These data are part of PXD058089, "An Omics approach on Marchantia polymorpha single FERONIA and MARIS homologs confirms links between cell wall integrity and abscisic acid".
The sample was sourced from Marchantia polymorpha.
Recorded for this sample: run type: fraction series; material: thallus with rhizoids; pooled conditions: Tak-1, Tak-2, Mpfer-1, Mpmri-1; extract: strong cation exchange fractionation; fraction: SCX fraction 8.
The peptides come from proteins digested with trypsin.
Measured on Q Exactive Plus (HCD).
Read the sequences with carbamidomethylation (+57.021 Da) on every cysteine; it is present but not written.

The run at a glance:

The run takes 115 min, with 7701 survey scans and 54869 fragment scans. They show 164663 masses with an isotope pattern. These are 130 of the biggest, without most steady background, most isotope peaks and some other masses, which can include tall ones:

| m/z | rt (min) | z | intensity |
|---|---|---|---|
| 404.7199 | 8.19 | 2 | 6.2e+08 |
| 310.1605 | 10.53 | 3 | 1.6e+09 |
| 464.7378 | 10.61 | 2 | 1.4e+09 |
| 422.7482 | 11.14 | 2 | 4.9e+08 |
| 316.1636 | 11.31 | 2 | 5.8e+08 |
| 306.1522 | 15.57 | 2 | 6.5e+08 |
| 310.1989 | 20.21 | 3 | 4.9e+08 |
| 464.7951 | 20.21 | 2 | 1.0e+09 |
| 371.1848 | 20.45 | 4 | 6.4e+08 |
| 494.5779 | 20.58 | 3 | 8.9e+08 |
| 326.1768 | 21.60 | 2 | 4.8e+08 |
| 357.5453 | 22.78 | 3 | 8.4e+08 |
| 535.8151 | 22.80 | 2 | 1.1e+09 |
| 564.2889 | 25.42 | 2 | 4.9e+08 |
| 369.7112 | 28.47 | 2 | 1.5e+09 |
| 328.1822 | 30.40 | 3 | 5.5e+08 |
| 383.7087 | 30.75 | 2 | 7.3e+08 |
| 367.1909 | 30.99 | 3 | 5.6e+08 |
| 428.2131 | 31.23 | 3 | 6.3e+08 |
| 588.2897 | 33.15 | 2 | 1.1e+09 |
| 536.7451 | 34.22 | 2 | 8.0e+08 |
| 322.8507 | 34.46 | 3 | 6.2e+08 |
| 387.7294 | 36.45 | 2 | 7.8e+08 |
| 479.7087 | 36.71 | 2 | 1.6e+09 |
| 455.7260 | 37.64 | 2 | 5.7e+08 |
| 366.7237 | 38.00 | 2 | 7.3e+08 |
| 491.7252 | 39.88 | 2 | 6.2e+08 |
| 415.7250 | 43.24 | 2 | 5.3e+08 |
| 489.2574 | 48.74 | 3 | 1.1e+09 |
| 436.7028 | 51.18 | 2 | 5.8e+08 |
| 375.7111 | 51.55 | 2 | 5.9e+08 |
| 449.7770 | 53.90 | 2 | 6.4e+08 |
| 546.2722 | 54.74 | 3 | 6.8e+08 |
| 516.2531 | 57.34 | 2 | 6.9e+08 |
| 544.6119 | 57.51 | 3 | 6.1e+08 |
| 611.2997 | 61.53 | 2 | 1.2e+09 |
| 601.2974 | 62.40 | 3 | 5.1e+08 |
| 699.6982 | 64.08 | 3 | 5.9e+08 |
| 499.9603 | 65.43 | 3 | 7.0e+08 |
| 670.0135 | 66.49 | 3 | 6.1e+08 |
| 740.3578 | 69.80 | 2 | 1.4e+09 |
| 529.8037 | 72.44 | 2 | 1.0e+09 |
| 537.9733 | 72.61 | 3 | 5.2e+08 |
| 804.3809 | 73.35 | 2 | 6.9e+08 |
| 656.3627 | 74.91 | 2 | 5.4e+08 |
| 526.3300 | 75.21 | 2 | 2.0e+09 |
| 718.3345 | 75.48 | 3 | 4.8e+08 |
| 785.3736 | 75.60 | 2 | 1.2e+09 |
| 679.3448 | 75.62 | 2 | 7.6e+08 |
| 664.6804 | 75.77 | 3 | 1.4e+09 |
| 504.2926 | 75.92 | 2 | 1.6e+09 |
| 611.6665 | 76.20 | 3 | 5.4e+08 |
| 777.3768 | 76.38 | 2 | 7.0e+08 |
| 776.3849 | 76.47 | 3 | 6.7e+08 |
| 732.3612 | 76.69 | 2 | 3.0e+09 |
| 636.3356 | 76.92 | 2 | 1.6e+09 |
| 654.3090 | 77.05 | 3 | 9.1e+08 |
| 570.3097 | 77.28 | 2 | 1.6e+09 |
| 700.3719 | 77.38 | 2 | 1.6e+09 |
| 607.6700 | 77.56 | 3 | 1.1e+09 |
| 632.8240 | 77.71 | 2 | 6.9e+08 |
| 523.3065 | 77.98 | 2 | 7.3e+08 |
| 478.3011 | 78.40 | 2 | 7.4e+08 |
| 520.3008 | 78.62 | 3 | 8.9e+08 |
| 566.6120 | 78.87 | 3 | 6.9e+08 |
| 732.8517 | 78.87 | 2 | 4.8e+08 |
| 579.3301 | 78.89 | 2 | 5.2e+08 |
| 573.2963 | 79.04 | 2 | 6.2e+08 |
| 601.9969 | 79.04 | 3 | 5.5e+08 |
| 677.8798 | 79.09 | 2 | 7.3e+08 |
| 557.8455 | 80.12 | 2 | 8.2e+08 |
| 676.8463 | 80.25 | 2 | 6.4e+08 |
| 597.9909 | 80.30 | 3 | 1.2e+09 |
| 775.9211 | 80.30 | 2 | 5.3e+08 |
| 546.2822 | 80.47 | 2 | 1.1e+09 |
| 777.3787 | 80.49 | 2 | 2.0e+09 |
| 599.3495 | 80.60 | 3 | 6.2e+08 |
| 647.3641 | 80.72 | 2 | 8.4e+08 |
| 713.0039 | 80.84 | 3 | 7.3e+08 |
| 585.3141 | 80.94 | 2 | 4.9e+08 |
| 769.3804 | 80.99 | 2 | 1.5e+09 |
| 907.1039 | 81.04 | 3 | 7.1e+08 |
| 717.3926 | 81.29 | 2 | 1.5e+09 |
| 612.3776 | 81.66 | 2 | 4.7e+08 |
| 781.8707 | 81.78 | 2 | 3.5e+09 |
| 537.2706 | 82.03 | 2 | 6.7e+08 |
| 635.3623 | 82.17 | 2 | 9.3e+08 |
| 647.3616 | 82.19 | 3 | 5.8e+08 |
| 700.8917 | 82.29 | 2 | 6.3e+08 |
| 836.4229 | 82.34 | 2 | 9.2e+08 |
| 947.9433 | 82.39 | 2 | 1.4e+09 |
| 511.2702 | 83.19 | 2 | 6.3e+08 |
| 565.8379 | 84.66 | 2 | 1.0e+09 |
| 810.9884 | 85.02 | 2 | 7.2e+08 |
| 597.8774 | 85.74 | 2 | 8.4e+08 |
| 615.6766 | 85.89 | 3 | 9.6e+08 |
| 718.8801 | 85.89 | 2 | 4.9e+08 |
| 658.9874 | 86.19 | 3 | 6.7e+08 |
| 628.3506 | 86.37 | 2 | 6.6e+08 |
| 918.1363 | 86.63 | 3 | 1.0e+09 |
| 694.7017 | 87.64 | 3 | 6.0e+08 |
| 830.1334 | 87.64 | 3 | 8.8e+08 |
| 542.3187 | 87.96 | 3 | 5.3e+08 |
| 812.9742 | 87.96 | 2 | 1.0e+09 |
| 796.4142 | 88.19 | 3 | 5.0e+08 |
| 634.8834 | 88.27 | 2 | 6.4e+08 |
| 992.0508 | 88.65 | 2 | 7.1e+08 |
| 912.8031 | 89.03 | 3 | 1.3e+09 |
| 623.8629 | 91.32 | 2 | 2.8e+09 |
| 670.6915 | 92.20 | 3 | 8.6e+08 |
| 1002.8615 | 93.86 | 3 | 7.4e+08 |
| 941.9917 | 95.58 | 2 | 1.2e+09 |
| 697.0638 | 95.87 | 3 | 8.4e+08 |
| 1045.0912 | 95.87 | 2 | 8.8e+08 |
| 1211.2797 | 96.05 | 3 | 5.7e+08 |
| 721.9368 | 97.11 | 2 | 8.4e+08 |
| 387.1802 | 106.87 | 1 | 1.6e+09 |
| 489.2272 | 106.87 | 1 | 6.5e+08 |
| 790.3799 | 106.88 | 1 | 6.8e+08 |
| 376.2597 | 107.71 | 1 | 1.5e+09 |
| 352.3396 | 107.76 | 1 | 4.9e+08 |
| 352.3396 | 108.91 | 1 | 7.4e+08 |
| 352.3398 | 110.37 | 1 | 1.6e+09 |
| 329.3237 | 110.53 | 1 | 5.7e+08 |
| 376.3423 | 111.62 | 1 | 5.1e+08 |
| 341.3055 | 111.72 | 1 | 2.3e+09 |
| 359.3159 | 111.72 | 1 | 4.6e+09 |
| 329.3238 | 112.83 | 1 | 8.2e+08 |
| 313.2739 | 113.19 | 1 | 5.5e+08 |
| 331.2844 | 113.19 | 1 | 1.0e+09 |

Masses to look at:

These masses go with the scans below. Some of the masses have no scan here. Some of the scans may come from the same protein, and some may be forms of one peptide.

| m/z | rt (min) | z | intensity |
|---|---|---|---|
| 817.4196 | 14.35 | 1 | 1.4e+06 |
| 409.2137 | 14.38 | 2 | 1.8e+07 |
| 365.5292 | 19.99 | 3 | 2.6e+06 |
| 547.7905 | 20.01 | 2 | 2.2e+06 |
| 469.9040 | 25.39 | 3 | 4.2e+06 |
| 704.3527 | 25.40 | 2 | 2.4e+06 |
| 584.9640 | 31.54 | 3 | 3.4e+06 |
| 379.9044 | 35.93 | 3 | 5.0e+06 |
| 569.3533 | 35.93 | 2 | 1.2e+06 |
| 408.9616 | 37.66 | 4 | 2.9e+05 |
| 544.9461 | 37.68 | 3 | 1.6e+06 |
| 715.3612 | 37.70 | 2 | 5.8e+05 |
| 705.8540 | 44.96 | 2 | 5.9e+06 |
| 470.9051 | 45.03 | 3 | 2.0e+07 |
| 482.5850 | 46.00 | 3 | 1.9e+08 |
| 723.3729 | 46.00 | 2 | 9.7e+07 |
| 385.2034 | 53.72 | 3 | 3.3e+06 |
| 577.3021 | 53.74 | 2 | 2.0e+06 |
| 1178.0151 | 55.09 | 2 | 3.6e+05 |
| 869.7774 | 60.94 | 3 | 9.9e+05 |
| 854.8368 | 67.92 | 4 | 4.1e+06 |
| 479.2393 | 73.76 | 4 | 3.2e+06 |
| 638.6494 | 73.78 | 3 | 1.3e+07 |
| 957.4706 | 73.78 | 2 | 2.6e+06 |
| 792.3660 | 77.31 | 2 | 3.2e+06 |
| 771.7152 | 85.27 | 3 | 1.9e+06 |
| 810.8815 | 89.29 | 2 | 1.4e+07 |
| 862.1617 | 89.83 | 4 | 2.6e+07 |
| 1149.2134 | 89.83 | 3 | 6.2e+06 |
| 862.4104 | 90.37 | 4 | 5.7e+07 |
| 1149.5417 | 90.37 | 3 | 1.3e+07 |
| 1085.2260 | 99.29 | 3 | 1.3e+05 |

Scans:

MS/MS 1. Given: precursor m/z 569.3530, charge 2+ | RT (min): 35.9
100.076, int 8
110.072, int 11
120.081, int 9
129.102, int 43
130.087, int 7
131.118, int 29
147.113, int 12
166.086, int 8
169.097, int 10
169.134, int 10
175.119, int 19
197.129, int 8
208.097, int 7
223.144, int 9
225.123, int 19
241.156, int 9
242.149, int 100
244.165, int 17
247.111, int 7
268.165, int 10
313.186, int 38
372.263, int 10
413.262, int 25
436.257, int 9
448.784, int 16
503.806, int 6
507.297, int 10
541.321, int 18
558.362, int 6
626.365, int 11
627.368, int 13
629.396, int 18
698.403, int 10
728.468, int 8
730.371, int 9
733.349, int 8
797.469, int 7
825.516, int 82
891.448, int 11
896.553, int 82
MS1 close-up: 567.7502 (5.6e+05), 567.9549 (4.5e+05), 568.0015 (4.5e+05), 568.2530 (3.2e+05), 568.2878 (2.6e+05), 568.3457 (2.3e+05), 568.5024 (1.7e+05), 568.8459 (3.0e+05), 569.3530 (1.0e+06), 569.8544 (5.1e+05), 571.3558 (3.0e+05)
Annotation:
129.10	y1-H2O
130.09	y1-NH3
147.11	y1
169.10	int AP
169.13	int PV-CO
197.13	int PV
225.12	b2-NH3
242.15	b2
244.17	y2
268.17	int APV
313.19	b3
372.26	y3
413.26	y8^2
448.78	y9^2
503.81	y10-H2O^2
558.36	y5
629.40	y6
728.47	y7
825.52	y8
896.55	y9
Proposed peptides:
* LQAPVASVKPK | almost certain
Source protein: TOG domain-containing protein (AXG93_4010s1050, A0A176VH40)

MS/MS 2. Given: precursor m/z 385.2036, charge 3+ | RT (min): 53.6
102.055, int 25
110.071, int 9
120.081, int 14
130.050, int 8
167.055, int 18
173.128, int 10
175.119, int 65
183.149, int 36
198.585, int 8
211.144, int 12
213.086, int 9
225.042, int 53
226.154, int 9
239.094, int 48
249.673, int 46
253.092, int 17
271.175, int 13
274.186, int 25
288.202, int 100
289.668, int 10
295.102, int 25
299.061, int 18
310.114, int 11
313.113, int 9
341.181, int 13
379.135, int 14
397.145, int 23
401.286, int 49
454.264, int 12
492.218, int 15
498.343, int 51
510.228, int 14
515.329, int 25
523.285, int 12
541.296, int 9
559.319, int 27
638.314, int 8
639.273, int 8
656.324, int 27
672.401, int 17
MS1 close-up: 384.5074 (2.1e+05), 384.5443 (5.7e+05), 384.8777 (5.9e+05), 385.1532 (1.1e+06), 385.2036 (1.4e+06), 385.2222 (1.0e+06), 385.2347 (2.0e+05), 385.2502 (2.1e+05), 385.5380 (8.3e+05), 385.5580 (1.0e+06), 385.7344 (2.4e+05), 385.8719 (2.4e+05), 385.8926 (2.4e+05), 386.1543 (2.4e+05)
Annotation:
102.06	imm E
110.07	imm H
175.12	y1
253.09	b2
271.18	y2-NH3
288.20	y2
310.11	b3
379.14	b4-H2O
397.15	b4
401.29	y3
492.22	b5-H2O
510.23	b5
515.33	y4
639.27	b6
Proposed peptides:
* DHGSLENIIR | almost certain
Source protein: Carbohydrate binding module family 25 domain-containing protein (AXG93_1712s1580, A0A176VYV4)
Probable second peptide in the scan: KPDLSDPILR/3 at m/z 385.22, with b2 226.15, b3 341.18, b4 454.26, b5 541.30, b6 656.32

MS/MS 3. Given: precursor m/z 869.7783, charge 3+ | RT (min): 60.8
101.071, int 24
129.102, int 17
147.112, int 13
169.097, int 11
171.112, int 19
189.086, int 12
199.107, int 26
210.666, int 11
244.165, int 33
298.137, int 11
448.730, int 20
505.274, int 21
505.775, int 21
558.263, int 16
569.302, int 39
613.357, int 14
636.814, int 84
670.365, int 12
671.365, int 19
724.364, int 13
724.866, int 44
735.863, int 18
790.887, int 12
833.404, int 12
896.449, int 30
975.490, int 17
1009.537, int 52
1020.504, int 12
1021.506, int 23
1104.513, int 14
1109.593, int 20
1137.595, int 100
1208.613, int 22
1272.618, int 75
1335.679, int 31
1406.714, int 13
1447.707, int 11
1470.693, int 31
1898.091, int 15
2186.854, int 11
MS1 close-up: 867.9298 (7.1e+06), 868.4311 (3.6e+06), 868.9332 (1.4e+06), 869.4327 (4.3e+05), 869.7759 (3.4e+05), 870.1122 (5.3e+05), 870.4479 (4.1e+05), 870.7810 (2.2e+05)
Annotation:
101.07	imm Q
129.10	y1-H2O
147.11	y1
169.10	int PA
171.11	int PT-CO
189.09	a2
199.11	int PT
244.17	y2
298.14	int PAE
448.73	b8^2
505.27	b9^2
505.78	b9^2 M+1
558.26	b5
569.30	b10^2
613.36	y5
636.81	y11^2
735.86	y13^2
790.89	y14-H2O^2
896.45	b8
975.49	y8
1009.54	b9
1109.59	a10
1137.60	b10
1208.61	y11-CH4SO
1272.62	y11
1335.68	b12
1406.71	y13-CH4SO
Proposed peptides:
* SEQGRPQLLQPTPAESM(ox)QLQQPK | highly likely
Source protein: YTH domain-containing protein (Mp_1g00140, A0AAF6AJV1)

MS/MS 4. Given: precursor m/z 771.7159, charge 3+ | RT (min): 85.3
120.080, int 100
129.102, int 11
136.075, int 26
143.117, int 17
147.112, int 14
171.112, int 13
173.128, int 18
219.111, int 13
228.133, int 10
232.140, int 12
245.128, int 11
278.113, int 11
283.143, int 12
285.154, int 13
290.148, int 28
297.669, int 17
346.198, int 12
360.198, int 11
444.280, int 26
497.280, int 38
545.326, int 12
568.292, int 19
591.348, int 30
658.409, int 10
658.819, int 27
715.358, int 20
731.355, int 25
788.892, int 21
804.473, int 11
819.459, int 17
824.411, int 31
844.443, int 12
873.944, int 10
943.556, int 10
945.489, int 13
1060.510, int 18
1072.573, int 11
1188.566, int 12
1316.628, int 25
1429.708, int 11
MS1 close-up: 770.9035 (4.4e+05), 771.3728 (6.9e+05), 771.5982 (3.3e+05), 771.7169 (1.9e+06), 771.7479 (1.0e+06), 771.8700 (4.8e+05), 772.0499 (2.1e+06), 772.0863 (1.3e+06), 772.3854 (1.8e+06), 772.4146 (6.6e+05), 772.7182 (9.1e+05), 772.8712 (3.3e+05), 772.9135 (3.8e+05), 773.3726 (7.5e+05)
Annotation:
120.08	imm F
136.08	imm Y
143.12	int VA-CO
171.11	int VA
219.11	int AF
232.14	y2
278.11	int YN
285.15	int NVA
290.15	b3
360.20	y3
568.29	y5
658.82	y12^2
715.36	y13^2
731.36	y6
788.89	y14^2
824.41	y15^2
844.44	y7
873.94	y16^2
945.49	y8
1060.51	y9
1188.57	y10
1316.63	y12
1429.71	y13
Proposed peptides:
* AAFYNVAFLGAQDTLYAHQGR | almost certain
Source protein: Pectinesterase (AXG93_1154s1860, A0A176WRJ2)

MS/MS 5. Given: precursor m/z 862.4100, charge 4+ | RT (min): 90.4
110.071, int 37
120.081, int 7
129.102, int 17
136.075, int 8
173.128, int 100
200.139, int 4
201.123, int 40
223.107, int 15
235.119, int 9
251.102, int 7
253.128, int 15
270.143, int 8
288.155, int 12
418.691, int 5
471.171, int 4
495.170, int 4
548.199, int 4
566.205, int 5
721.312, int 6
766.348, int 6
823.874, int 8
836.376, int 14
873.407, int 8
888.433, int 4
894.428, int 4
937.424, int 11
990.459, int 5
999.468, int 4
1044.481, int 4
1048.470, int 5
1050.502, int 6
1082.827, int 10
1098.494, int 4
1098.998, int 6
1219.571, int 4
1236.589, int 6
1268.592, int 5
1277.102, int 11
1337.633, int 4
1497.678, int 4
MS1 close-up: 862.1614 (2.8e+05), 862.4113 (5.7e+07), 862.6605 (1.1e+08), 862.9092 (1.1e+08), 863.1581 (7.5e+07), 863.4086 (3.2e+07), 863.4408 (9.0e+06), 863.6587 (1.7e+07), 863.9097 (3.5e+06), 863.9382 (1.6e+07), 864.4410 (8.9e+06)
Annotation:
110.07	imm H
120.08	imm F
136.08	imm Y
173.13	a2
200.14	int AK
201.12	b2
223.11	int SY-CO
235.12	y2-H2O
251.10	int SY
253.13	y2
270.14	b3-H2O
288.16	b3
418.69	y7^2
471.17	int PEDE
495.17	int SYED
721.31	y6-H2O
823.87	y14^2
836.38	y7
873.41	y15^2
937.42	y8
990.46	y17^2
999.47	y26^3
1050.50	y9
1082.83	y28^3
1098.49	y19^2
1099.00	y19^2 M+1
1219.57	y21-H2O^2
1236.59	y10
1268.59	y22-NH3^2
1277.10	y22^2
1337.63	y11
Proposed peptides:
* SLSYEDAKPFLTDSFVN(deam)GHTWITPEDEIHP | highly likely
Source protein: Pectinesterase (AXG93_1154s1860, A0A176WRJ2)

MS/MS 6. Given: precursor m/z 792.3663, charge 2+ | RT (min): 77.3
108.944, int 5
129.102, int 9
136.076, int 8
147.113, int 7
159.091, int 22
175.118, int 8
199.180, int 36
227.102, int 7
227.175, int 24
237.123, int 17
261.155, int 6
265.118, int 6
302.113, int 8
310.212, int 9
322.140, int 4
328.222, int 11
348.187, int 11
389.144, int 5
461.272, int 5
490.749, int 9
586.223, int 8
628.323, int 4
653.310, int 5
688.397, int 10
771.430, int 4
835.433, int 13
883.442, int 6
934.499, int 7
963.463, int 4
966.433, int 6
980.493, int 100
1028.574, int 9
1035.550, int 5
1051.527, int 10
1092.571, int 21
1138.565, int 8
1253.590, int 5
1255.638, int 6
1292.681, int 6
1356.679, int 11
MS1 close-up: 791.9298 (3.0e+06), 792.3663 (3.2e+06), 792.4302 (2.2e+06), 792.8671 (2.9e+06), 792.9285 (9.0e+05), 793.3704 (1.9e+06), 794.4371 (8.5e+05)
Annotation:
136.08	imm Y
159.09	imm W
175.12	y1
302.11	int WD
389.14	int SWD
490.75	y9^2
586.22	b6-H2O
883.44	y8
963.46	y9-NH3
980.49	y9
1051.53	y10
1138.57	y11
1253.59	y12
Proposed peptides:
* GSWDSAPGGGNYFIR | highly likely
Source protein: Carbohydrate binding module family 25 domain-containing protein (AXG93_1712s1580, A0A176VYV4)
Probable second peptide in the scan: LITYGTVM(ox)GGLLSNK/2 at m/z 791.93, with y1 147.11, b2 227.18, y2 261.16, b3 328.22, y3 348.19, y4 461.27, y7 688.40, y8 835.43, y9 934.50, y10 1035.55, y11 1092.57, y12 1255.64, y13 1356.68

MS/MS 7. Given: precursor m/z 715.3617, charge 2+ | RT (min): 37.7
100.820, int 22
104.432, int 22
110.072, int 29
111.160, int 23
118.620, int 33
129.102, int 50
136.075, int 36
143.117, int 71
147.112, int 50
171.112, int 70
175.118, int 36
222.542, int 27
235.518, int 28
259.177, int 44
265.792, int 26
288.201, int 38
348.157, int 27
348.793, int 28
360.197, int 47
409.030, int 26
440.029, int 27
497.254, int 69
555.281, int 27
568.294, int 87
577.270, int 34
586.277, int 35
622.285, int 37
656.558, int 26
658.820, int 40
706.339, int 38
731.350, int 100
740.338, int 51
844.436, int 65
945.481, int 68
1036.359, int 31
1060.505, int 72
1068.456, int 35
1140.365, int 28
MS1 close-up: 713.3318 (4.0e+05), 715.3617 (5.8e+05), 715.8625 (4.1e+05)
Against scan 4, this peptide measures about 883.42 Da lighter. The peaks in common include scan 4's y3, y5, y6, y7, y8, y9 and y12^2.
Annotation:
110.07	imm H
136.08	imm Y
143.12	a2
171.11	b2
175.12	y1
360.20	y3
497.25	y4
568.29	y5
586.28	b6
658.82	y12^2
706.34	prec-H2O^2
731.35	y6
844.44	y7
945.48	y8
1060.51	y9
Proposed peptides:
* LGAQDTLYAHQGR | almost certain
Source protein: Pectinesterase (AXG93_1154s1860, A0A176WRJ2)

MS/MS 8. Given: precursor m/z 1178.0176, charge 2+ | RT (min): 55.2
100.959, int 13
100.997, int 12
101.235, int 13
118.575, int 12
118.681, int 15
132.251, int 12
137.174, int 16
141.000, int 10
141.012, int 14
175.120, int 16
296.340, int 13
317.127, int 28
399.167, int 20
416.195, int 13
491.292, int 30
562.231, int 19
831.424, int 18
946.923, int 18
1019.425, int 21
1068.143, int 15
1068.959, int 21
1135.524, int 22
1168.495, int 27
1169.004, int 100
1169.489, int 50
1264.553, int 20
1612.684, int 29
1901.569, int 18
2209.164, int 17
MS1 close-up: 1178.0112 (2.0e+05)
Annotation:
175.12	y1
317.13	b3
399.17	b4-NH3
416.20	b4
491.29	y4
562.23	b5-NH3
831.42	y8
1135.52	y11
1168.50	prec-H2O^2
1169.00	prec-NH3^2
1264.55	y12
1612.68	y15
Proposed peptides:
* QGMVYYGQYECSGPGADTSKR isolated at M+1 | highly likely
Source protein: Pectinesterase (AXG93_1154s1860, A0A176WRJ2)

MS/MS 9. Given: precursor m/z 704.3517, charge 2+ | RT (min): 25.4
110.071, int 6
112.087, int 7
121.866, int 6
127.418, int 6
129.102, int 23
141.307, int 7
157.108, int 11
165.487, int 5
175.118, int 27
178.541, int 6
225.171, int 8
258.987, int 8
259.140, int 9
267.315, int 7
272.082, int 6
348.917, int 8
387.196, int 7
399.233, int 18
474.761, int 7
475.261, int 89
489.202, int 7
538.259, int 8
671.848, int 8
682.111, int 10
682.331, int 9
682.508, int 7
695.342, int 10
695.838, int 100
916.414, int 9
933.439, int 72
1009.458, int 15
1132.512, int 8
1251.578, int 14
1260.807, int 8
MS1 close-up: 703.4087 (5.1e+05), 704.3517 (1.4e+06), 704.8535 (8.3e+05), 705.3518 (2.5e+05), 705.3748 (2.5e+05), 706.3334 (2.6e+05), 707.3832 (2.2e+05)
Annotation:
112.09	imm R-NH3
157.11	y1-H2O
175.12	y1
259.14	y2-NH3
387.20	y3-NH3
399.23	b3
475.26	y4
695.34	prec-H2O^2
695.84	prec-NH3^2
916.41	b8-NH3
933.44	b8
1009.46	y9
1132.51	b10
1251.58	y11
Proposed peptides:
* RLEGAYQDAQTR | highly likely
Source protein: YTH domain-containing protein (Mp_1g00140, A0AAF6AJV1)

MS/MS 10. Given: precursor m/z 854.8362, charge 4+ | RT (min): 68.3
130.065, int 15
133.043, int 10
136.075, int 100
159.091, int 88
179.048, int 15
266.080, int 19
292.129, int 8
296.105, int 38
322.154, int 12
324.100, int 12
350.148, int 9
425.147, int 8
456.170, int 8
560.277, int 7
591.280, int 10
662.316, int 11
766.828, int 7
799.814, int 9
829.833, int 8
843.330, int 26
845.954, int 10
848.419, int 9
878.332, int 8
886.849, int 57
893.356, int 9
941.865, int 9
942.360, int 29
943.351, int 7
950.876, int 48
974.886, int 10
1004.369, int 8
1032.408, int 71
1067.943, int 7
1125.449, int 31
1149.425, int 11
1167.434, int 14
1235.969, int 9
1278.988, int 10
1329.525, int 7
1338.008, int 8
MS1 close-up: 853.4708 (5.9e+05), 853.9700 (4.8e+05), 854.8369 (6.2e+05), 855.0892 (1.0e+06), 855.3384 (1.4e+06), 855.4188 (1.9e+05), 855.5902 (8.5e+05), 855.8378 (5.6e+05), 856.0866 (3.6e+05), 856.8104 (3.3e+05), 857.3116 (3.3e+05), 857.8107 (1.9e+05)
Annotation: nothing assigned
Proposed peptides: not identified

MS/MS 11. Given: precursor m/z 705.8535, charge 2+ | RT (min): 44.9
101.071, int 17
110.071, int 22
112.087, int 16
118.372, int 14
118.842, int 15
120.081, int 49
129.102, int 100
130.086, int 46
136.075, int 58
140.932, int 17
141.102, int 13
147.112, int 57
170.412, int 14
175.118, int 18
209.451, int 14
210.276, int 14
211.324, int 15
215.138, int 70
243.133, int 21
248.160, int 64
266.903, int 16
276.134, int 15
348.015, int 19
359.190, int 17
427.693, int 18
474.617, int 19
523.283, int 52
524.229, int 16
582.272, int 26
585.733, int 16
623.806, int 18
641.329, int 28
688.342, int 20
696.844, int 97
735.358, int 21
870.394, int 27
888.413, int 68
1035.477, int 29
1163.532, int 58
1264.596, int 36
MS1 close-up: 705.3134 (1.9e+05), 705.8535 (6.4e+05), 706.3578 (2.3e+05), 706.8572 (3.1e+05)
Annotation:
101.07	imm Q
112.09	imm R-NH3
120.08	imm F
129.10	y1-H2O
130.09	y1-NH3
136.08	imm Y
147.11	y1
215.14	a2
243.13	b2
248.16	y2
276.13	int FQ
359.19	y3-NH3
523.28	y4
582.27	b9^2
623.81	b10-H2O^2
641.33	y10^2
696.84	prec-H2O^2
735.36	y6
870.39	b7-H2O
888.41	b7
1035.48	b8
1163.53	b9
1264.60	b10
Proposed peptides:
* ELYNRPDFQTK | almost certain
Source protein: YTH domain-containing protein (Mp_1g00140, A0AAF6AJV1)

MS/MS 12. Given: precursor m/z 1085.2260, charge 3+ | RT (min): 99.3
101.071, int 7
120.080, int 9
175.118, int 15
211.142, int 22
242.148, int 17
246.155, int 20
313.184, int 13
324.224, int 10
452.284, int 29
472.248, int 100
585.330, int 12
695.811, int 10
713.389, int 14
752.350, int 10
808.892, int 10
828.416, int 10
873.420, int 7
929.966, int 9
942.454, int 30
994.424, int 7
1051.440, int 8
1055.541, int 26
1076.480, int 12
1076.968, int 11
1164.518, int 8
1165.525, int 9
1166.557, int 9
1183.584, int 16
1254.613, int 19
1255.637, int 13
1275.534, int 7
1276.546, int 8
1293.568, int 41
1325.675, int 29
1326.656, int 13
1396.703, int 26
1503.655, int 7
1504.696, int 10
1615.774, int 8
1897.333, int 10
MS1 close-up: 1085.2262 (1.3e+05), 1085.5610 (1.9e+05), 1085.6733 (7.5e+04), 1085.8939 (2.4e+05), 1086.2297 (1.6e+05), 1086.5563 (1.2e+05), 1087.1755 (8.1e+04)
Annotation:
101.07	imm Q
175.12	y1
211.14	int PL
242.15	int IQ
246.16	y2
313.18	int QIA
324.22	int PLI
452.28	int PLIQ
472.25	y4
585.33	y5
713.39	y6
828.42	y7
942.45	y8
994.42	b9
1051.44	b10
1055.54	y9
1164.52	b11
1165.53	b11 M+1
1166.56	y10-NH3
1183.58	y10
1276.55	b12-NH3
1293.57	b12
1325.68	y12
1396.70	y13
Proposed peptides:
* LGVDGM(ox)NQYGLEPLIQIAAAQLNDQLPEAR | almost certain
Source protein: TOG domain-containing protein (AXG93_4010s1050, A0A176VH40)

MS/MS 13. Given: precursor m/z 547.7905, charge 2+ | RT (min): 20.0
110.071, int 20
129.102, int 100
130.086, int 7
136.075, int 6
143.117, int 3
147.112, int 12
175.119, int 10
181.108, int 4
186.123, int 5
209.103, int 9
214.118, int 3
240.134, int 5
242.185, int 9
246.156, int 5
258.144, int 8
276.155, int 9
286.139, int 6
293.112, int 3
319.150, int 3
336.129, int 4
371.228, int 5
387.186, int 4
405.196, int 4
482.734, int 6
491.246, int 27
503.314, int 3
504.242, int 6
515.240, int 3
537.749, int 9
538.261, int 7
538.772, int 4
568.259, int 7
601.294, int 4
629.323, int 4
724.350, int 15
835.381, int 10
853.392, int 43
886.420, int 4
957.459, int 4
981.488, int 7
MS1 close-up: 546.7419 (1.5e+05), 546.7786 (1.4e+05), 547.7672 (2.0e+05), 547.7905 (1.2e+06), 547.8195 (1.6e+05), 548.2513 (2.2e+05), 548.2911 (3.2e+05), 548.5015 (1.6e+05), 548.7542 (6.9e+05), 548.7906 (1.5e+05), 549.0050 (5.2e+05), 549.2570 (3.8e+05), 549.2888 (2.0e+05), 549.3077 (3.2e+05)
Annotation:
129.10	y1-H2O
130.09	y1-NH3
136.08	imm Y
147.11	y1
242.19	b2
258.14	y2-H2O
276.16	y2
286.14	int EGV
293.11	int YE
371.23	b3
387.19	y3-H2O
405.20	y3
482.73	y8-NH3^2
491.25	y8^2
568.26	y4
724.35	y6
835.38	y7-H2O
853.39	y7
981.49	y8
Proposed peptides:
* IKEGVYEEK | almost certain
Source protein: Pectinesterase (AXG93_1154s1860, A0A176WRJ2)

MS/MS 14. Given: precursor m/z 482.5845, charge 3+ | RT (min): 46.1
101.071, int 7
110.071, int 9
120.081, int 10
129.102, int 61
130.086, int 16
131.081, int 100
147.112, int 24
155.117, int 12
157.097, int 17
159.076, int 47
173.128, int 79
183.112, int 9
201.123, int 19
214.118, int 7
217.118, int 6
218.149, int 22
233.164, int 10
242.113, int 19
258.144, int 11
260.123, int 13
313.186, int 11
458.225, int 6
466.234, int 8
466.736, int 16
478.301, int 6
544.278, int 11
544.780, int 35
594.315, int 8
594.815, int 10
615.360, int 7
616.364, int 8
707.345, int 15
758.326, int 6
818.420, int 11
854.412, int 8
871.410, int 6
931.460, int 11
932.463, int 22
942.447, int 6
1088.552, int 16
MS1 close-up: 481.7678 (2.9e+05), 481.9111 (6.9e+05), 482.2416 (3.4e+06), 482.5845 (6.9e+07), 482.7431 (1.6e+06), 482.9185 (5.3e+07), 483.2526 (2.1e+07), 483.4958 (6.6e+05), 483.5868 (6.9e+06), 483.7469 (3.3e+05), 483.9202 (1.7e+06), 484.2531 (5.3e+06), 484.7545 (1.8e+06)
Annotation:
110.07	imm H
120.08	imm F
129.10	y1-H2O
130.09	y1-NH3
131.08	a2
147.11	y1
157.10	int VG
159.08	b2
201.12	y2-NH3
214.12	int VN
218.15	y2
242.11	b3-H2O
258.14	int TVG
260.12	b3
466.23	y8^2
478.30	y4
544.28	y10^2
615.36	y5
931.46	y8
Proposed peptides:
* SATVGVNSDHFIAK | almost certain
Source protein: Pectinesterase (AXG93_1154s1860, A0A176WRJ2)

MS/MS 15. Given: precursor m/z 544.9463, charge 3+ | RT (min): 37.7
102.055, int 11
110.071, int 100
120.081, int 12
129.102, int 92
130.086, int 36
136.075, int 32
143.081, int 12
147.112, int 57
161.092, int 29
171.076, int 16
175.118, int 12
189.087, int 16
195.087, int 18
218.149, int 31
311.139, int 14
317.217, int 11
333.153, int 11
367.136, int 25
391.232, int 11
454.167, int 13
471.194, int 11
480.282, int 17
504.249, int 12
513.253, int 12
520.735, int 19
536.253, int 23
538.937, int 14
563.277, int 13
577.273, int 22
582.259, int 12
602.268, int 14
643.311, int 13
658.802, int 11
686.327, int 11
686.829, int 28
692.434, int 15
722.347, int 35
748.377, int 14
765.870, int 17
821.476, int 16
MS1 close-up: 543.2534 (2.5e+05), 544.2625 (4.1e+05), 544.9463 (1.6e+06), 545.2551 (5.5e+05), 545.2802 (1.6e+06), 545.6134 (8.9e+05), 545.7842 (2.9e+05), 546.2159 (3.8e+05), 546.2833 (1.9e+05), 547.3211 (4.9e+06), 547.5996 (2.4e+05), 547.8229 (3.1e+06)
Annotation:
102.06	imm E
110.07	imm H
129.10	y1-H2O
130.09	y1-NH3
136.08	imm Y
147.11	y1
195.09	b2
218.15	y2
317.22	y3
333.15	b7-H2O^2
367.14	b4
454.17	b5
471.19	b9^2
480.28	y4
520.74	b10^2
538.94	prec-H2O^3
577.27	b11^2
582.26	b6
658.80	b12^2
692.43	y6
748.38	y14^2
821.48	y7
Proposed peptides:
* HGGN(deam)SKTEEVIYVAK | almost certain
Source protein: Pectinesterase (AXG93_1154s1860, A0A176WRJ2)

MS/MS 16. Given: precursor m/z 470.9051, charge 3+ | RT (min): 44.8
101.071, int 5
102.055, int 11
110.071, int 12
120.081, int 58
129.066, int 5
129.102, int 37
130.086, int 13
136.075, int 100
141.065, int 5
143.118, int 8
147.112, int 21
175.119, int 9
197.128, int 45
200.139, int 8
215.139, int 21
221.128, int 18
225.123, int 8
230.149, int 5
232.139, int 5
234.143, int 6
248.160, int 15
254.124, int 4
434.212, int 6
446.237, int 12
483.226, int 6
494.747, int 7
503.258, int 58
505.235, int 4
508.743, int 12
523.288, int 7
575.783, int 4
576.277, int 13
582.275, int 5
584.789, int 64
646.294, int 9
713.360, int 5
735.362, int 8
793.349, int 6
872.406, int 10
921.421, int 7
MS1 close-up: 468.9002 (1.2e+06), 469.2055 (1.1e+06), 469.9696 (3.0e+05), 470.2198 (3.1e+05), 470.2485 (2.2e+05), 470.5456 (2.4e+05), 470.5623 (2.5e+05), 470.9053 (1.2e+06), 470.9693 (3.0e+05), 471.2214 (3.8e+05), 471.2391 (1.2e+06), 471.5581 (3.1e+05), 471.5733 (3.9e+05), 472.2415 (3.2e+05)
Same neutral mass as scan 11, in a different charge state and at about the same time. The peaks in common include scan 11's b9^2, y1, y2, y4 and y6.
Annotation:
101.07	imm Q
102.06	a1
120.08	imm F
129.10	y1-H2O
130.09	y1-NH3
136.08	imm Y
147.11	y1
215.14	a2
225.12	b2-H2O
230.15	y2-H2O
248.16	y2
434.21	int YNR
446.24	y7^2
483.23	int NRPD
494.75	y8-NH3^2
503.26	y8^2
523.29	y4
575.78	y9-H2O^2
576.28	y9-NH3^2
582.28	b9^2
584.79	y9^2
735.36	y6
Proposed peptides:
* ELYNRPDFQTK | almost certain
Source protein: YTH domain-containing protein (Mp_1g00140, A0AAF6AJV1)

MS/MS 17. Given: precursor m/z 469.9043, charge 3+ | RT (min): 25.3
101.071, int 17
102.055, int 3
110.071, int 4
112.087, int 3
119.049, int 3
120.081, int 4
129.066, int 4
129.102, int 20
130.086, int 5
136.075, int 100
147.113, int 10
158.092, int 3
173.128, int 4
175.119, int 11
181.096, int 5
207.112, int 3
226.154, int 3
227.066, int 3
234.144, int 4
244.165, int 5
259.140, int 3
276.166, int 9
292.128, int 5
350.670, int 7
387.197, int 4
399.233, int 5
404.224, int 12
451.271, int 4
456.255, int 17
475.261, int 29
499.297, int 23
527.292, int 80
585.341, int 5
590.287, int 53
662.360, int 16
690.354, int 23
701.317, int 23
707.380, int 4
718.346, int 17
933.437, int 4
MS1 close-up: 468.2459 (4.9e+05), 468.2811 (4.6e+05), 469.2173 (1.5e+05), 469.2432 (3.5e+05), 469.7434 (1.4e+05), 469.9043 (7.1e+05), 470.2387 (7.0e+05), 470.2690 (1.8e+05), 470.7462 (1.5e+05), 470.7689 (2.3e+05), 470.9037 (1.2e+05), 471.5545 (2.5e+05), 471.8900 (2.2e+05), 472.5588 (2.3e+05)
The same neutral mass as scan 9, at another charge and at about the same time. The peaks in common include scan 9's b3, b8, y1 and y4.
Annotation:
101.07	imm Q
102.06	imm E
112.09	imm R-NH3
129.07	int GA
136.08	imm Y
158.09	y1-NH3
175.12	y1
259.14	y2-NH3
276.17	y2
292.13	int YQ
350.67	y6-H2O^2
387.20	y3-NH3
399.23	b3
404.22	y3
456.26	b4
475.26	y4
499.30	a5
527.29	b5
590.29	y5
662.36	a6
690.35	b6
701.32	y6-NH3
718.35	y6
933.44	b8
Proposed peptides:
* RLEGAYQDAQTR | almost certain
Source protein: YTH domain-containing protein (Mp_1g00140, A0AAF6AJV1)

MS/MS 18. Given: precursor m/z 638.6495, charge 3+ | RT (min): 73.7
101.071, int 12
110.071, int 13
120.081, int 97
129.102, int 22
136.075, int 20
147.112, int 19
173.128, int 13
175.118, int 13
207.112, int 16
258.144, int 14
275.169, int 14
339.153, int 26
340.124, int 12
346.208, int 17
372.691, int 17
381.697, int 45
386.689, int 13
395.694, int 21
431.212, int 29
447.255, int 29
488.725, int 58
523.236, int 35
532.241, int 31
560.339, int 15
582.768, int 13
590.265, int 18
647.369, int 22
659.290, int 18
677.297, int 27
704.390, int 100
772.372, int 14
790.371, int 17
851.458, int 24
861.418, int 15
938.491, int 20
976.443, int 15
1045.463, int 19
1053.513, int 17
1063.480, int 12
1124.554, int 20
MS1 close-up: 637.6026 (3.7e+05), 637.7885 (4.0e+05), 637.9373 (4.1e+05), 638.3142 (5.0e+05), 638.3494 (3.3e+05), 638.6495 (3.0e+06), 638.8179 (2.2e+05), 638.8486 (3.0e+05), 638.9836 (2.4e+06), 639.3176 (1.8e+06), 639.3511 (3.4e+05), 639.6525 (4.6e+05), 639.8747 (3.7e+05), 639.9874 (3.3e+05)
Annotation:
101.07	imm Q
110.07	imm H
120.08	imm F
129.10	y1-H2O
147.11	y1
258.14	y2-NH3
275.17	y2
339.15	b6^2
340.12	b3
346.21	y3
386.69	b7-H2O^2
395.69	b7^2
431.21	b8^2
447.26	y4
488.73	b9^2
523.24	b10-H2O^2
532.24	b10^2
560.34	y5
590.27	b5
647.37	y6
659.29	b6-H2O
677.30	b6
704.39	y7
772.37	b7-H2O
851.46	y8
861.42	b8
938.49	y9
976.44	b9
1045.46	b10-H2O
1053.51	y10
1063.48	b10
1124.55	y11
Proposed peptides:
* DSHLHSIADSFGSLTAQK | almost certain
Source protein: Pectinesterase (AXG93_1154s1860, A0A176WRJ2)

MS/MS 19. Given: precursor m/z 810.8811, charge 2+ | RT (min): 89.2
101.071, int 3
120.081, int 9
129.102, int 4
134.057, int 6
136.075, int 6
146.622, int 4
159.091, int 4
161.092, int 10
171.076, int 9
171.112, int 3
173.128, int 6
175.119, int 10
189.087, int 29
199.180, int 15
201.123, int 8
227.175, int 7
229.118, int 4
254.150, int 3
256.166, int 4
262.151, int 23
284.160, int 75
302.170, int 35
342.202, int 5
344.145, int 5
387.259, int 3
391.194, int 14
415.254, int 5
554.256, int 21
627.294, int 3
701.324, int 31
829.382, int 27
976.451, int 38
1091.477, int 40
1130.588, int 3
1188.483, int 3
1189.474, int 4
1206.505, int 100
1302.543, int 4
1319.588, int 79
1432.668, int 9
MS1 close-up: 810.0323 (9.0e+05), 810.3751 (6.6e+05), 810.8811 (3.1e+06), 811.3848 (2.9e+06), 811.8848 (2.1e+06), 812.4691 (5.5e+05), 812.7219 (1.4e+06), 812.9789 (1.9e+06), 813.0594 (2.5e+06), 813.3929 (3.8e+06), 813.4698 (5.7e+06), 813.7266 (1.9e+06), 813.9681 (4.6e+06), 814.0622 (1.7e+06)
Annotation:
101.07	imm Q
120.08	imm F
136.08	imm Y
161.09	a2
171.08	b2-H2O
173.13	int SI-CO
175.12	y1
189.09	b2
199.18	int IL-CO
201.12	int SI
227.18	int IL
229.12	int LD
262.15	y2
284.16	b3-H2O
302.17	b3
342.20	int ILD
344.15	int LDD
387.26	a4
391.19	y3
415.25	b4
554.26	y4
627.29	b6-H2O
701.32	y5
829.38	y6
976.45	y7
1091.48	y8
1188.48	y9-H2O
1189.47	y9-NH3
1206.51	y9
1319.59	y10
1432.67	y11
Proposed peptides:
* TSILDDFQFYESR | almost certain
Source protein: YTH domain-containing protein (Mp_1g00140, A0AAF6AJV1)

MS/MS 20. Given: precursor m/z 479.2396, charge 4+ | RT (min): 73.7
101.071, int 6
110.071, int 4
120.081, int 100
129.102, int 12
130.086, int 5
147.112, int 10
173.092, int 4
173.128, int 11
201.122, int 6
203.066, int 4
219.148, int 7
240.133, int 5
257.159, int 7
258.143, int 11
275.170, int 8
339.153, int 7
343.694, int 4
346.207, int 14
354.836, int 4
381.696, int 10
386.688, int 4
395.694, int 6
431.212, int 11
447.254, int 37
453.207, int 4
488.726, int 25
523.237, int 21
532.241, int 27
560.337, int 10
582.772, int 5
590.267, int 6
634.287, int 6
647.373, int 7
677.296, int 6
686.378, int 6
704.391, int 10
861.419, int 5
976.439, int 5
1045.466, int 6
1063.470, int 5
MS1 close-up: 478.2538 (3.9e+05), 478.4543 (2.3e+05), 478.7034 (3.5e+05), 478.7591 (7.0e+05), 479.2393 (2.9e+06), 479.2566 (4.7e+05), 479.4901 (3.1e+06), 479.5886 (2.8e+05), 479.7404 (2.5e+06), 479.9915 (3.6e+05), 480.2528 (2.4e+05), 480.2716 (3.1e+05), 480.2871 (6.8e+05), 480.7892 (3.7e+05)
Same neutral mass as scan 18, at another charge and at about the same time. Shared peaks include that scan's b10^2, y1, y2, y3, y4, y5, y6 and y7.
Annotation:
101.07	imm Q
110.07	imm H
120.08	imm F
129.10	y1-H2O
130.09	y1-NH3
147.11	y1
173.09	int TA
173.13	int SI-CO
201.12	int SI
203.07	b2
257.16	y2-H2O
258.14	y2-NH3
275.17	y2
339.15	b6^2
343.69	y7-H2O^2
346.21	y3
386.69	b7-H2O^2
395.69	b7^2
431.21	b8^2
447.25	y4
453.21	b4
488.73	b9^2
523.24	b10-H2O^2
532.24	b10^2
560.34	y5
590.27	b5
634.29	b12^2
647.37	y6
677.30	b6
686.38	y7-H2O
704.39	y7
861.42	b8
976.44	b9
1045.47	b10-H2O
1063.47	b10
Proposed peptides:
* DSHLHSIADSFGSLTAQK | almost certain
Source protein: Pectinesterase (AXG93_1154s1860, A0A176WRJ2)

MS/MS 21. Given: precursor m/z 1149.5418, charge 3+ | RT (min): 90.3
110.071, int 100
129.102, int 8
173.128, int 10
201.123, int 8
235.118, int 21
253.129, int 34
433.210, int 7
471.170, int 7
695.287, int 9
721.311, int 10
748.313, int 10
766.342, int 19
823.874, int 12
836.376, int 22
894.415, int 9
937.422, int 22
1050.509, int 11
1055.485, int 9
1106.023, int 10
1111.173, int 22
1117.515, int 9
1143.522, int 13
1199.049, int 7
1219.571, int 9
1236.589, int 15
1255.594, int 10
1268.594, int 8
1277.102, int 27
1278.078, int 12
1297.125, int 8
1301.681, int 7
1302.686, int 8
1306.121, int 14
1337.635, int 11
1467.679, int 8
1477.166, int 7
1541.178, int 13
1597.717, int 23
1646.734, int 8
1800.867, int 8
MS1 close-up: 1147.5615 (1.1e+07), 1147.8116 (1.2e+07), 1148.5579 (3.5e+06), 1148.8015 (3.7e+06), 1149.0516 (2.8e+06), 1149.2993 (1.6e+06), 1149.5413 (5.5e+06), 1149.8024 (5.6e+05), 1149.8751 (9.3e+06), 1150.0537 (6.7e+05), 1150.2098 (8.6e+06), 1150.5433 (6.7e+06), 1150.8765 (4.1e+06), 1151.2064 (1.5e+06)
Same neutral mass as scan 5, in a different charge state and at about the same time. Shared peaks include that scan's y2, y7, y8, y9, y10, y11, y14^2 and y22^2.
Annotation:
110.07	imm H
173.13	a2
201.12	b2
235.12	y2-H2O
253.13	y2
433.21	b4-H2O
471.17	int PEDE
695.29	b6
721.31	y6-H2O
748.31	b7-H2O
823.87	y14^2
836.38	y7
894.42	b8
937.42	y8
1050.51	y9
1055.49	b19^2
1106.02	b20^2
1143.52	prec-H2O^3
1199.05	b21^2
1219.57	y21-H2O^2
1236.59	y10
1255.59	b22^2
1268.59	y22-NH3^2
1277.10	y22^2
1297.13	b23-H2O^2
1306.12	b23^2
1337.64	y11
1467.68	b13
1541.18	b27^2
1597.72	b28^2
1646.73	y14
1800.87	b16
Proposed peptides:
* SLSYEDAKPFLTDSFVN(deam)GHTWITPEDEIHP | highly likely
Source protein: Pectinesterase (AXG93_1154s1860, A0A176WRJ2)

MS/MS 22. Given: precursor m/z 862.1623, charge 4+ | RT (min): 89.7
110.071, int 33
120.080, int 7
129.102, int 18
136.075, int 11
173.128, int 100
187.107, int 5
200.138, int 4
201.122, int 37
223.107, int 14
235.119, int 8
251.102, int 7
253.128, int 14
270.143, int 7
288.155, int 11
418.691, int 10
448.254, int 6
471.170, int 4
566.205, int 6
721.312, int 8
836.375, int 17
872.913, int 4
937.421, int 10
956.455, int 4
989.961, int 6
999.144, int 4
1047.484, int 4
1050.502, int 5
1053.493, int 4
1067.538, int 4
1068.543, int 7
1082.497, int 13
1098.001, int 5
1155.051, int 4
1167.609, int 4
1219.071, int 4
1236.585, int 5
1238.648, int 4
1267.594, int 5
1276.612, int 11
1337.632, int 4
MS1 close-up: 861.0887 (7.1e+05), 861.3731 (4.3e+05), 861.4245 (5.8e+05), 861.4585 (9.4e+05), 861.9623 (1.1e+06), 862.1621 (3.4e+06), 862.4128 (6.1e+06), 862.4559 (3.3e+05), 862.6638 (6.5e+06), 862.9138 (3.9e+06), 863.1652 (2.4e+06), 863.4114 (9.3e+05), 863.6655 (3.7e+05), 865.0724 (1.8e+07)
Compared with scan 21, the neutral mass is about 0.98 Da lighter. The peaks in common include scan 21's b2, y2, y7, y8, y9, y10 and y11. Moved by the same mass, divided by the ion's charge: scan 21's y22^2 to 1276.61.
Annotation:
110.07	imm H
120.08	imm F
136.08	imm Y
173.13	a2
200.14	int AK
201.12	b2
223.11	int SY-CO
235.12	y2-H2O
251.10	int SY
253.13	y2
270.14	b3-H2O
288.16	b3
418.69	y7^2
471.17	int PEDE
721.31	y6-H2O
836.38	y7
872.91	y15^2
937.42	y8
989.96	y17^2
999.14	y26^3
1047.48	y18^2
1050.50	y9
1053.49	y27^3
1082.50	y28^3
1098.00	y19^2
1219.07	y21-H2O^2
1236.59	y10
1267.59	y22-H2O^2
1276.61	y22^2
1337.63	y11
Proposed peptides:
* SLSYEDAKPFLTDSFVNGHTWITPEDEIHP | highly likely
Source protein: Pectinesterase (AXG93_1154s1860, A0A176WRJ2)

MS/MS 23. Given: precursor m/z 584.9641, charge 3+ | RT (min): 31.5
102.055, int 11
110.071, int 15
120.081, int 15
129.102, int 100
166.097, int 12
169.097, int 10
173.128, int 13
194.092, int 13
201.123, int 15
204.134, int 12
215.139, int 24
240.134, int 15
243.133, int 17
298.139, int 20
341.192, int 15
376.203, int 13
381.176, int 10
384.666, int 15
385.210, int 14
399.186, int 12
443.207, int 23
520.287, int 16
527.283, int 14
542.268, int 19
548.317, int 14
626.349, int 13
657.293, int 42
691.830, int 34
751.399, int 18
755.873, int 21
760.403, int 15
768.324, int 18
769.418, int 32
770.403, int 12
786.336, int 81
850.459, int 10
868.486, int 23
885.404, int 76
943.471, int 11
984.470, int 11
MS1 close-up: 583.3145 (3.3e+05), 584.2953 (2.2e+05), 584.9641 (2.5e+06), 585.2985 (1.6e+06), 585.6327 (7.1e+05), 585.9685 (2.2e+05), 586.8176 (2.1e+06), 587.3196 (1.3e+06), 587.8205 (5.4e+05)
Annotation:
102.06	imm E
110.07	imm H
129.10	y1-H2O
169.10	int PA
173.13	int TV-CO
201.12	int TV
204.13	y2
215.14	a2
243.13	b2
298.14	int PAE
341.19	y3
376.20	b7-H2O^2
384.67	y7-H2O^2
385.21	b7^2
399.19	int PAET
443.21	y8^2
542.27	y5
657.29	y6
691.83	y13^2
751.40	b7-H2O
755.87	y14^2
768.32	y7-H2O
786.34	y7
850.46	b8-H2O
885.40	y8
984.47	y9
Proposed peptides:
* LEKPAETVVEDNSHGK | almost certain
Source protein: YTH domain-containing protein (Mp_1g00140, A0AAF6AJV1)

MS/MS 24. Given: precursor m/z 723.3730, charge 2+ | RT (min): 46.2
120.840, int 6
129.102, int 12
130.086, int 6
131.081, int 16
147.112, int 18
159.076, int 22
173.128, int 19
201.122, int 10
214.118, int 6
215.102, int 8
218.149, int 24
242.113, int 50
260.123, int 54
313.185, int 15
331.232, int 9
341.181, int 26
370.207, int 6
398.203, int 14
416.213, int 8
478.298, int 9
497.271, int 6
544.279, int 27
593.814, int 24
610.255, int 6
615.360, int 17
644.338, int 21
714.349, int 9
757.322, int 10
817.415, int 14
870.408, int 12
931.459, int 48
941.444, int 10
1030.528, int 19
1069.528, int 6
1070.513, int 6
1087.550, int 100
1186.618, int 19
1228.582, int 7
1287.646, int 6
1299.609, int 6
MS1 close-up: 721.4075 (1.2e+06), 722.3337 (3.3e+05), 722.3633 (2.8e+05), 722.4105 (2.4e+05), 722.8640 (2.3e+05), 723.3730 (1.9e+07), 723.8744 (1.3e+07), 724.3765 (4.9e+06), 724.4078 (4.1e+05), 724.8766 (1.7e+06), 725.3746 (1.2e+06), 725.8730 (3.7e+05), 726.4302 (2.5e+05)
Same neutral mass as scan 14, at another charge and at about the same time. Recurring here: scan 14's b2, b3, y1, y2, y4, y5, y8 and y10^2.
Annotation:
129.10	y1-H2O
130.09	y1-NH3
131.08	a2
147.11	y1
159.08	b2
201.12	y2-NH3
214.12	int VN
218.15	y2
242.11	b3-H2O
260.12	b3
331.23	y3
341.18	b4-H2O
370.21	int VGVN
398.20	b5-H2O
416.21	b5
478.30	y4
497.27	b6-H2O
544.28	y10^2
593.81	y11^2
615.36	y5
644.34	y12^2
817.42	y7
931.46	y8
1030.53	y9
1070.51	y10-NH3
1087.55	y10
1186.62	y11
1228.58	b12
Proposed peptides:
* SATVGVNSDHFIAK | almost certain
Source protein: Pectinesterase (AXG93_1154s1860, A0A176WRJ2)

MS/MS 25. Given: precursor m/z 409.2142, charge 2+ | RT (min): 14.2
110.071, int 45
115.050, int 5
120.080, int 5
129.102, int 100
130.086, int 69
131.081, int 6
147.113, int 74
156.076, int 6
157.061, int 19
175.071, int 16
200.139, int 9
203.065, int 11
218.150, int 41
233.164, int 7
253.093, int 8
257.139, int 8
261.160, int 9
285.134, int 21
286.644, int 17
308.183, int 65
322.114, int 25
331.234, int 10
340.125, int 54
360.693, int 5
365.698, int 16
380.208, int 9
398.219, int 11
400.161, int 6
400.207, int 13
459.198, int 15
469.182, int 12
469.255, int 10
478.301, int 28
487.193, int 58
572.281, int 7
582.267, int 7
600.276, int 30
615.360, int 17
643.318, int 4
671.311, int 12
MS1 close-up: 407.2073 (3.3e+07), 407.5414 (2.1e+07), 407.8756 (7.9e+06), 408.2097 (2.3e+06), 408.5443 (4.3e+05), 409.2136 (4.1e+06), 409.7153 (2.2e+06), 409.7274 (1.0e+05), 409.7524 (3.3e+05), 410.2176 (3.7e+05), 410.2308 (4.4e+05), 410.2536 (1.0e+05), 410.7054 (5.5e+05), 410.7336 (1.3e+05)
Relative to scan 24, the neutral mass is about 628.32 Da lighter. Recurring here: scan 24's y1, y2, y3, y4 and y5. Shifted by that mass: scan 24's b12 to 600.28 (b5 here).
Annotation:
110.07	imm H
120.08	imm F
129.10	y1-H2O
130.09	y1-NH3
147.11	y1
175.07	a2
200.14	y2-H2O
203.07	b2
218.15	y2
233.16	int FI-CO
253.09	int DH
257.14	int HF-CO
261.16	int FI
285.13	int HF
308.18	y5^2
322.11	b3-H2O
331.23	y3
340.13	b3
365.70	y6^2
398.22	int HFI
400.16	int DHF
400.21	prec-H2O^2
459.20	a4
469.18	b4-H2O
469.26	int HFIA
478.30	y4
487.19	b4
572.28	a5
582.27	b5-H2O
600.28	b5
615.36	y5
643.32	a6
671.31	b6
Proposed peptides:
* SDHFIAK | almost certain
Source protein: Pectinesterase (AXG93_1154s1860, A0A176WRJ2)

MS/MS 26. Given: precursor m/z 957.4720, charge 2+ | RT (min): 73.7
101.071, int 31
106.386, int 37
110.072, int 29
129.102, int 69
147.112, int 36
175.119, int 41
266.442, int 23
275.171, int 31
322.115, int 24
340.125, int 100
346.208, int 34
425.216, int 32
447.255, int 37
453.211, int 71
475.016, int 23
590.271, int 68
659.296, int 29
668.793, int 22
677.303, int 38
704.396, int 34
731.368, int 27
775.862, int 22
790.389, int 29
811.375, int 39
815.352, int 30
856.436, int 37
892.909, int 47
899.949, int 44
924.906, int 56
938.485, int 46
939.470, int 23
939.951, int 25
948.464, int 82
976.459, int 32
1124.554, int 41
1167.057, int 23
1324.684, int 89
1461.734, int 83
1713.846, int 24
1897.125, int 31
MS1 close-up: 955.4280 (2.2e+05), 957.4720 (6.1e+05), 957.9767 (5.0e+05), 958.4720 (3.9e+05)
Same neutral mass as scan 20, in a different charge state and at about the same time. Recurring here: that scan's b5, b6, b9, y1, y2, y3, y4 and y7.
Annotation:
101.07	imm Q
110.07	imm H
129.10	y1-H2O
147.11	y1
275.17	y2
322.12	b3-H2O
340.13	b3
346.21	y3
425.22	a4
447.26	y4
453.21	b4
590.27	b5
659.30	b6-H2O
668.79	b13-H2O^2
677.30	b6
704.40	y7
731.37	y14^2
775.86	b15-H2O^2
790.39	b7
811.38	b16-H2O^2
856.44	y16^2
899.95	y17^2
938.49	y9
948.46	prec-H2O^2
976.46	b9
1124.55	y11
1324.68	y13
1461.73	y14
Proposed peptides:
* DSHLHSIADSFGSLTAQK | almost certain
Source protein: Pectinesterase (AXG93_1154s1860, A0A176WRJ2)

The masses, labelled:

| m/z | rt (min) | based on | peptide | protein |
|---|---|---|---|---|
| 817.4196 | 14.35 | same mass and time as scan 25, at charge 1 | SDHFIAK | Pectinesterase (A0A176WRJ2) |
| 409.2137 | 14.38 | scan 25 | SDHFIAK | Pectinesterase (A0A176WRJ2) |
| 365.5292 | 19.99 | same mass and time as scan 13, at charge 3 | IKEGVYEEK | Pectinesterase (A0A176WRJ2) |
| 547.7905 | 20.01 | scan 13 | IKEGVYEEK | Pectinesterase (A0A176WRJ2) |
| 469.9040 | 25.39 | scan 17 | RLEGAYQDAQTR | YTH domain-containing protein (A0AAF6AJV1) |
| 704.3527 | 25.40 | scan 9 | RLEGAYQDAQTR | YTH domain-containing protein (A0AAF6AJV1) |
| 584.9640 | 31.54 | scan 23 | LEKPAETVVEDNSHGK | YTH domain-containing protein (A0AAF6AJV1) |
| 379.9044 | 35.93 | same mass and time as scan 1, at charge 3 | LQAPVASVKPK | TOG domain-containing protein (A0A176VH40) |
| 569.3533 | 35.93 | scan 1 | LQAPVASVKPK | TOG domain-containing protein (A0A176VH40) |
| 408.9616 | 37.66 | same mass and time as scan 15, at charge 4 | HGGN(deam)SKTEEVIYVAK | Pectinesterase (A0A176WRJ2) |
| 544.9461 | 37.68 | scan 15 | HGGN(deam)SKTEEVIYVAK | Pectinesterase (A0A176WRJ2) |
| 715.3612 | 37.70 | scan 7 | LGAQDTLYAHQGR | Pectinesterase (A0A176WRJ2) |
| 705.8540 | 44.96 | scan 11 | ELYNRPDFQTK | YTH domain-containing protein (A0AAF6AJV1) |
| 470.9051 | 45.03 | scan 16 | ELYNRPDFQTK | YTH domain-containing protein (A0AAF6AJV1) |
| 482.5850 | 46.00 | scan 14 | SATVGVNSDHFIAK | Pectinesterase (A0A176WRJ2) |
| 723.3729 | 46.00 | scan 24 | SATVGVNSDHFIAK | Pectinesterase (A0A176WRJ2) |
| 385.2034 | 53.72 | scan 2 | DHGSLENIIR | Carbohydrate binding module family 25 domain-containing protein (A0A176VYV4) |
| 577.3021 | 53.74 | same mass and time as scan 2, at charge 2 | DHGSLENIIR | Carbohydrate binding module family 25 domain-containing protein (A0A176VYV4) |
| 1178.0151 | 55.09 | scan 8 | QGMVYYGQYECSGPGADTSKR isolated at M+1 | Pectinesterase (A0A176WRJ2) |
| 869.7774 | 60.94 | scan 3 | SEQGRPQLLQPTPAESM(ox)QLQQPK | YTH domain-containing protein (A0AAF6AJV1) |
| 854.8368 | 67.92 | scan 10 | not assigned | - |
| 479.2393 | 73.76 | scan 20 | DSHLHSIADSFGSLTAQK | Pectinesterase (A0A176WRJ2) |
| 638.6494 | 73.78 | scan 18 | DSHLHSIADSFGSLTAQK | Pectinesterase (A0A176WRJ2) |
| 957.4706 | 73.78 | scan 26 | DSHLHSIADSFGSLTAQK | Pectinesterase (A0A176WRJ2) |
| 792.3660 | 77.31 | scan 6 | GSWDSAPGGGNYFIR | Carbohydrate binding module family 25 domain-containing protein (A0A176VYV4) |
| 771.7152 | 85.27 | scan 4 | AAFYNVAFLGAQDTLYAHQGR | Pectinesterase (A0A176WRJ2) |
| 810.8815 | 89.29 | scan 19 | TSILDDFQFYESR | YTH domain-containing protein (A0AAF6AJV1) |
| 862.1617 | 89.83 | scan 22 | SLSYEDAKPFLTDSFVNGHTWITPEDEIHP | Pectinesterase (A0A176WRJ2) |
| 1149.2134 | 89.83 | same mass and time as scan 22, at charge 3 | SLSYEDAKPFLTDSFVNGHTWITPEDEIHP | Pectinesterase (A0A176WRJ2) |
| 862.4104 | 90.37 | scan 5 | SLSYEDAKPFLTDSFVN(deam)GHTWITPEDEIHP | Pectinesterase (A0A176WRJ2) |
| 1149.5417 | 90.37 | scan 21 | SLSYEDAKPFLTDSFVN(deam)GHTWITPEDEIHP | Pectinesterase (A0A176WRJ2) |
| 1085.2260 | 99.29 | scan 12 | LGVDGM(ox)NQYGLEPLIQIAAAQLNDQLPEAR | TOG domain-containing protein (A0A176VH40) |

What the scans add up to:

- Scans 1 and 12: 2 peptides of TOG domain-containing protein (AXG93_4010s1050, A0A176VH40). These scans cover residues 155-165 and 348-377 of its 443 residues.
- Scans 2 and 6: 2 peptides of Carbohydrate binding module family 25 domain-containing protein (AXG93_1712s1580, A0A176VYV4). These scans cover residues 723-732 and 1331-1345 of its 1361 residues.
- Scans 3, 9, 11, 16, 17, 19 and 23: 5 peptides of YTH domain-containing protein (Mp_1g00140, A0AAF6AJV1). These scans cover residues 447-457, 492-503, 605-617, 654-676 and 680-695 of its 778 residues.
- Scans 4, 5, 7, 8, 13, 14, 15, 18, 20, 21, 22, 24, 25 and 26: 9 peptides of Pectinesterase (AXG93_1154s1860, A0A176WRJ2). These scans cover residues 101-115, 143-151, 193-206, 236-256, 281-298, 358-378 and 384-413 of its 413 residues.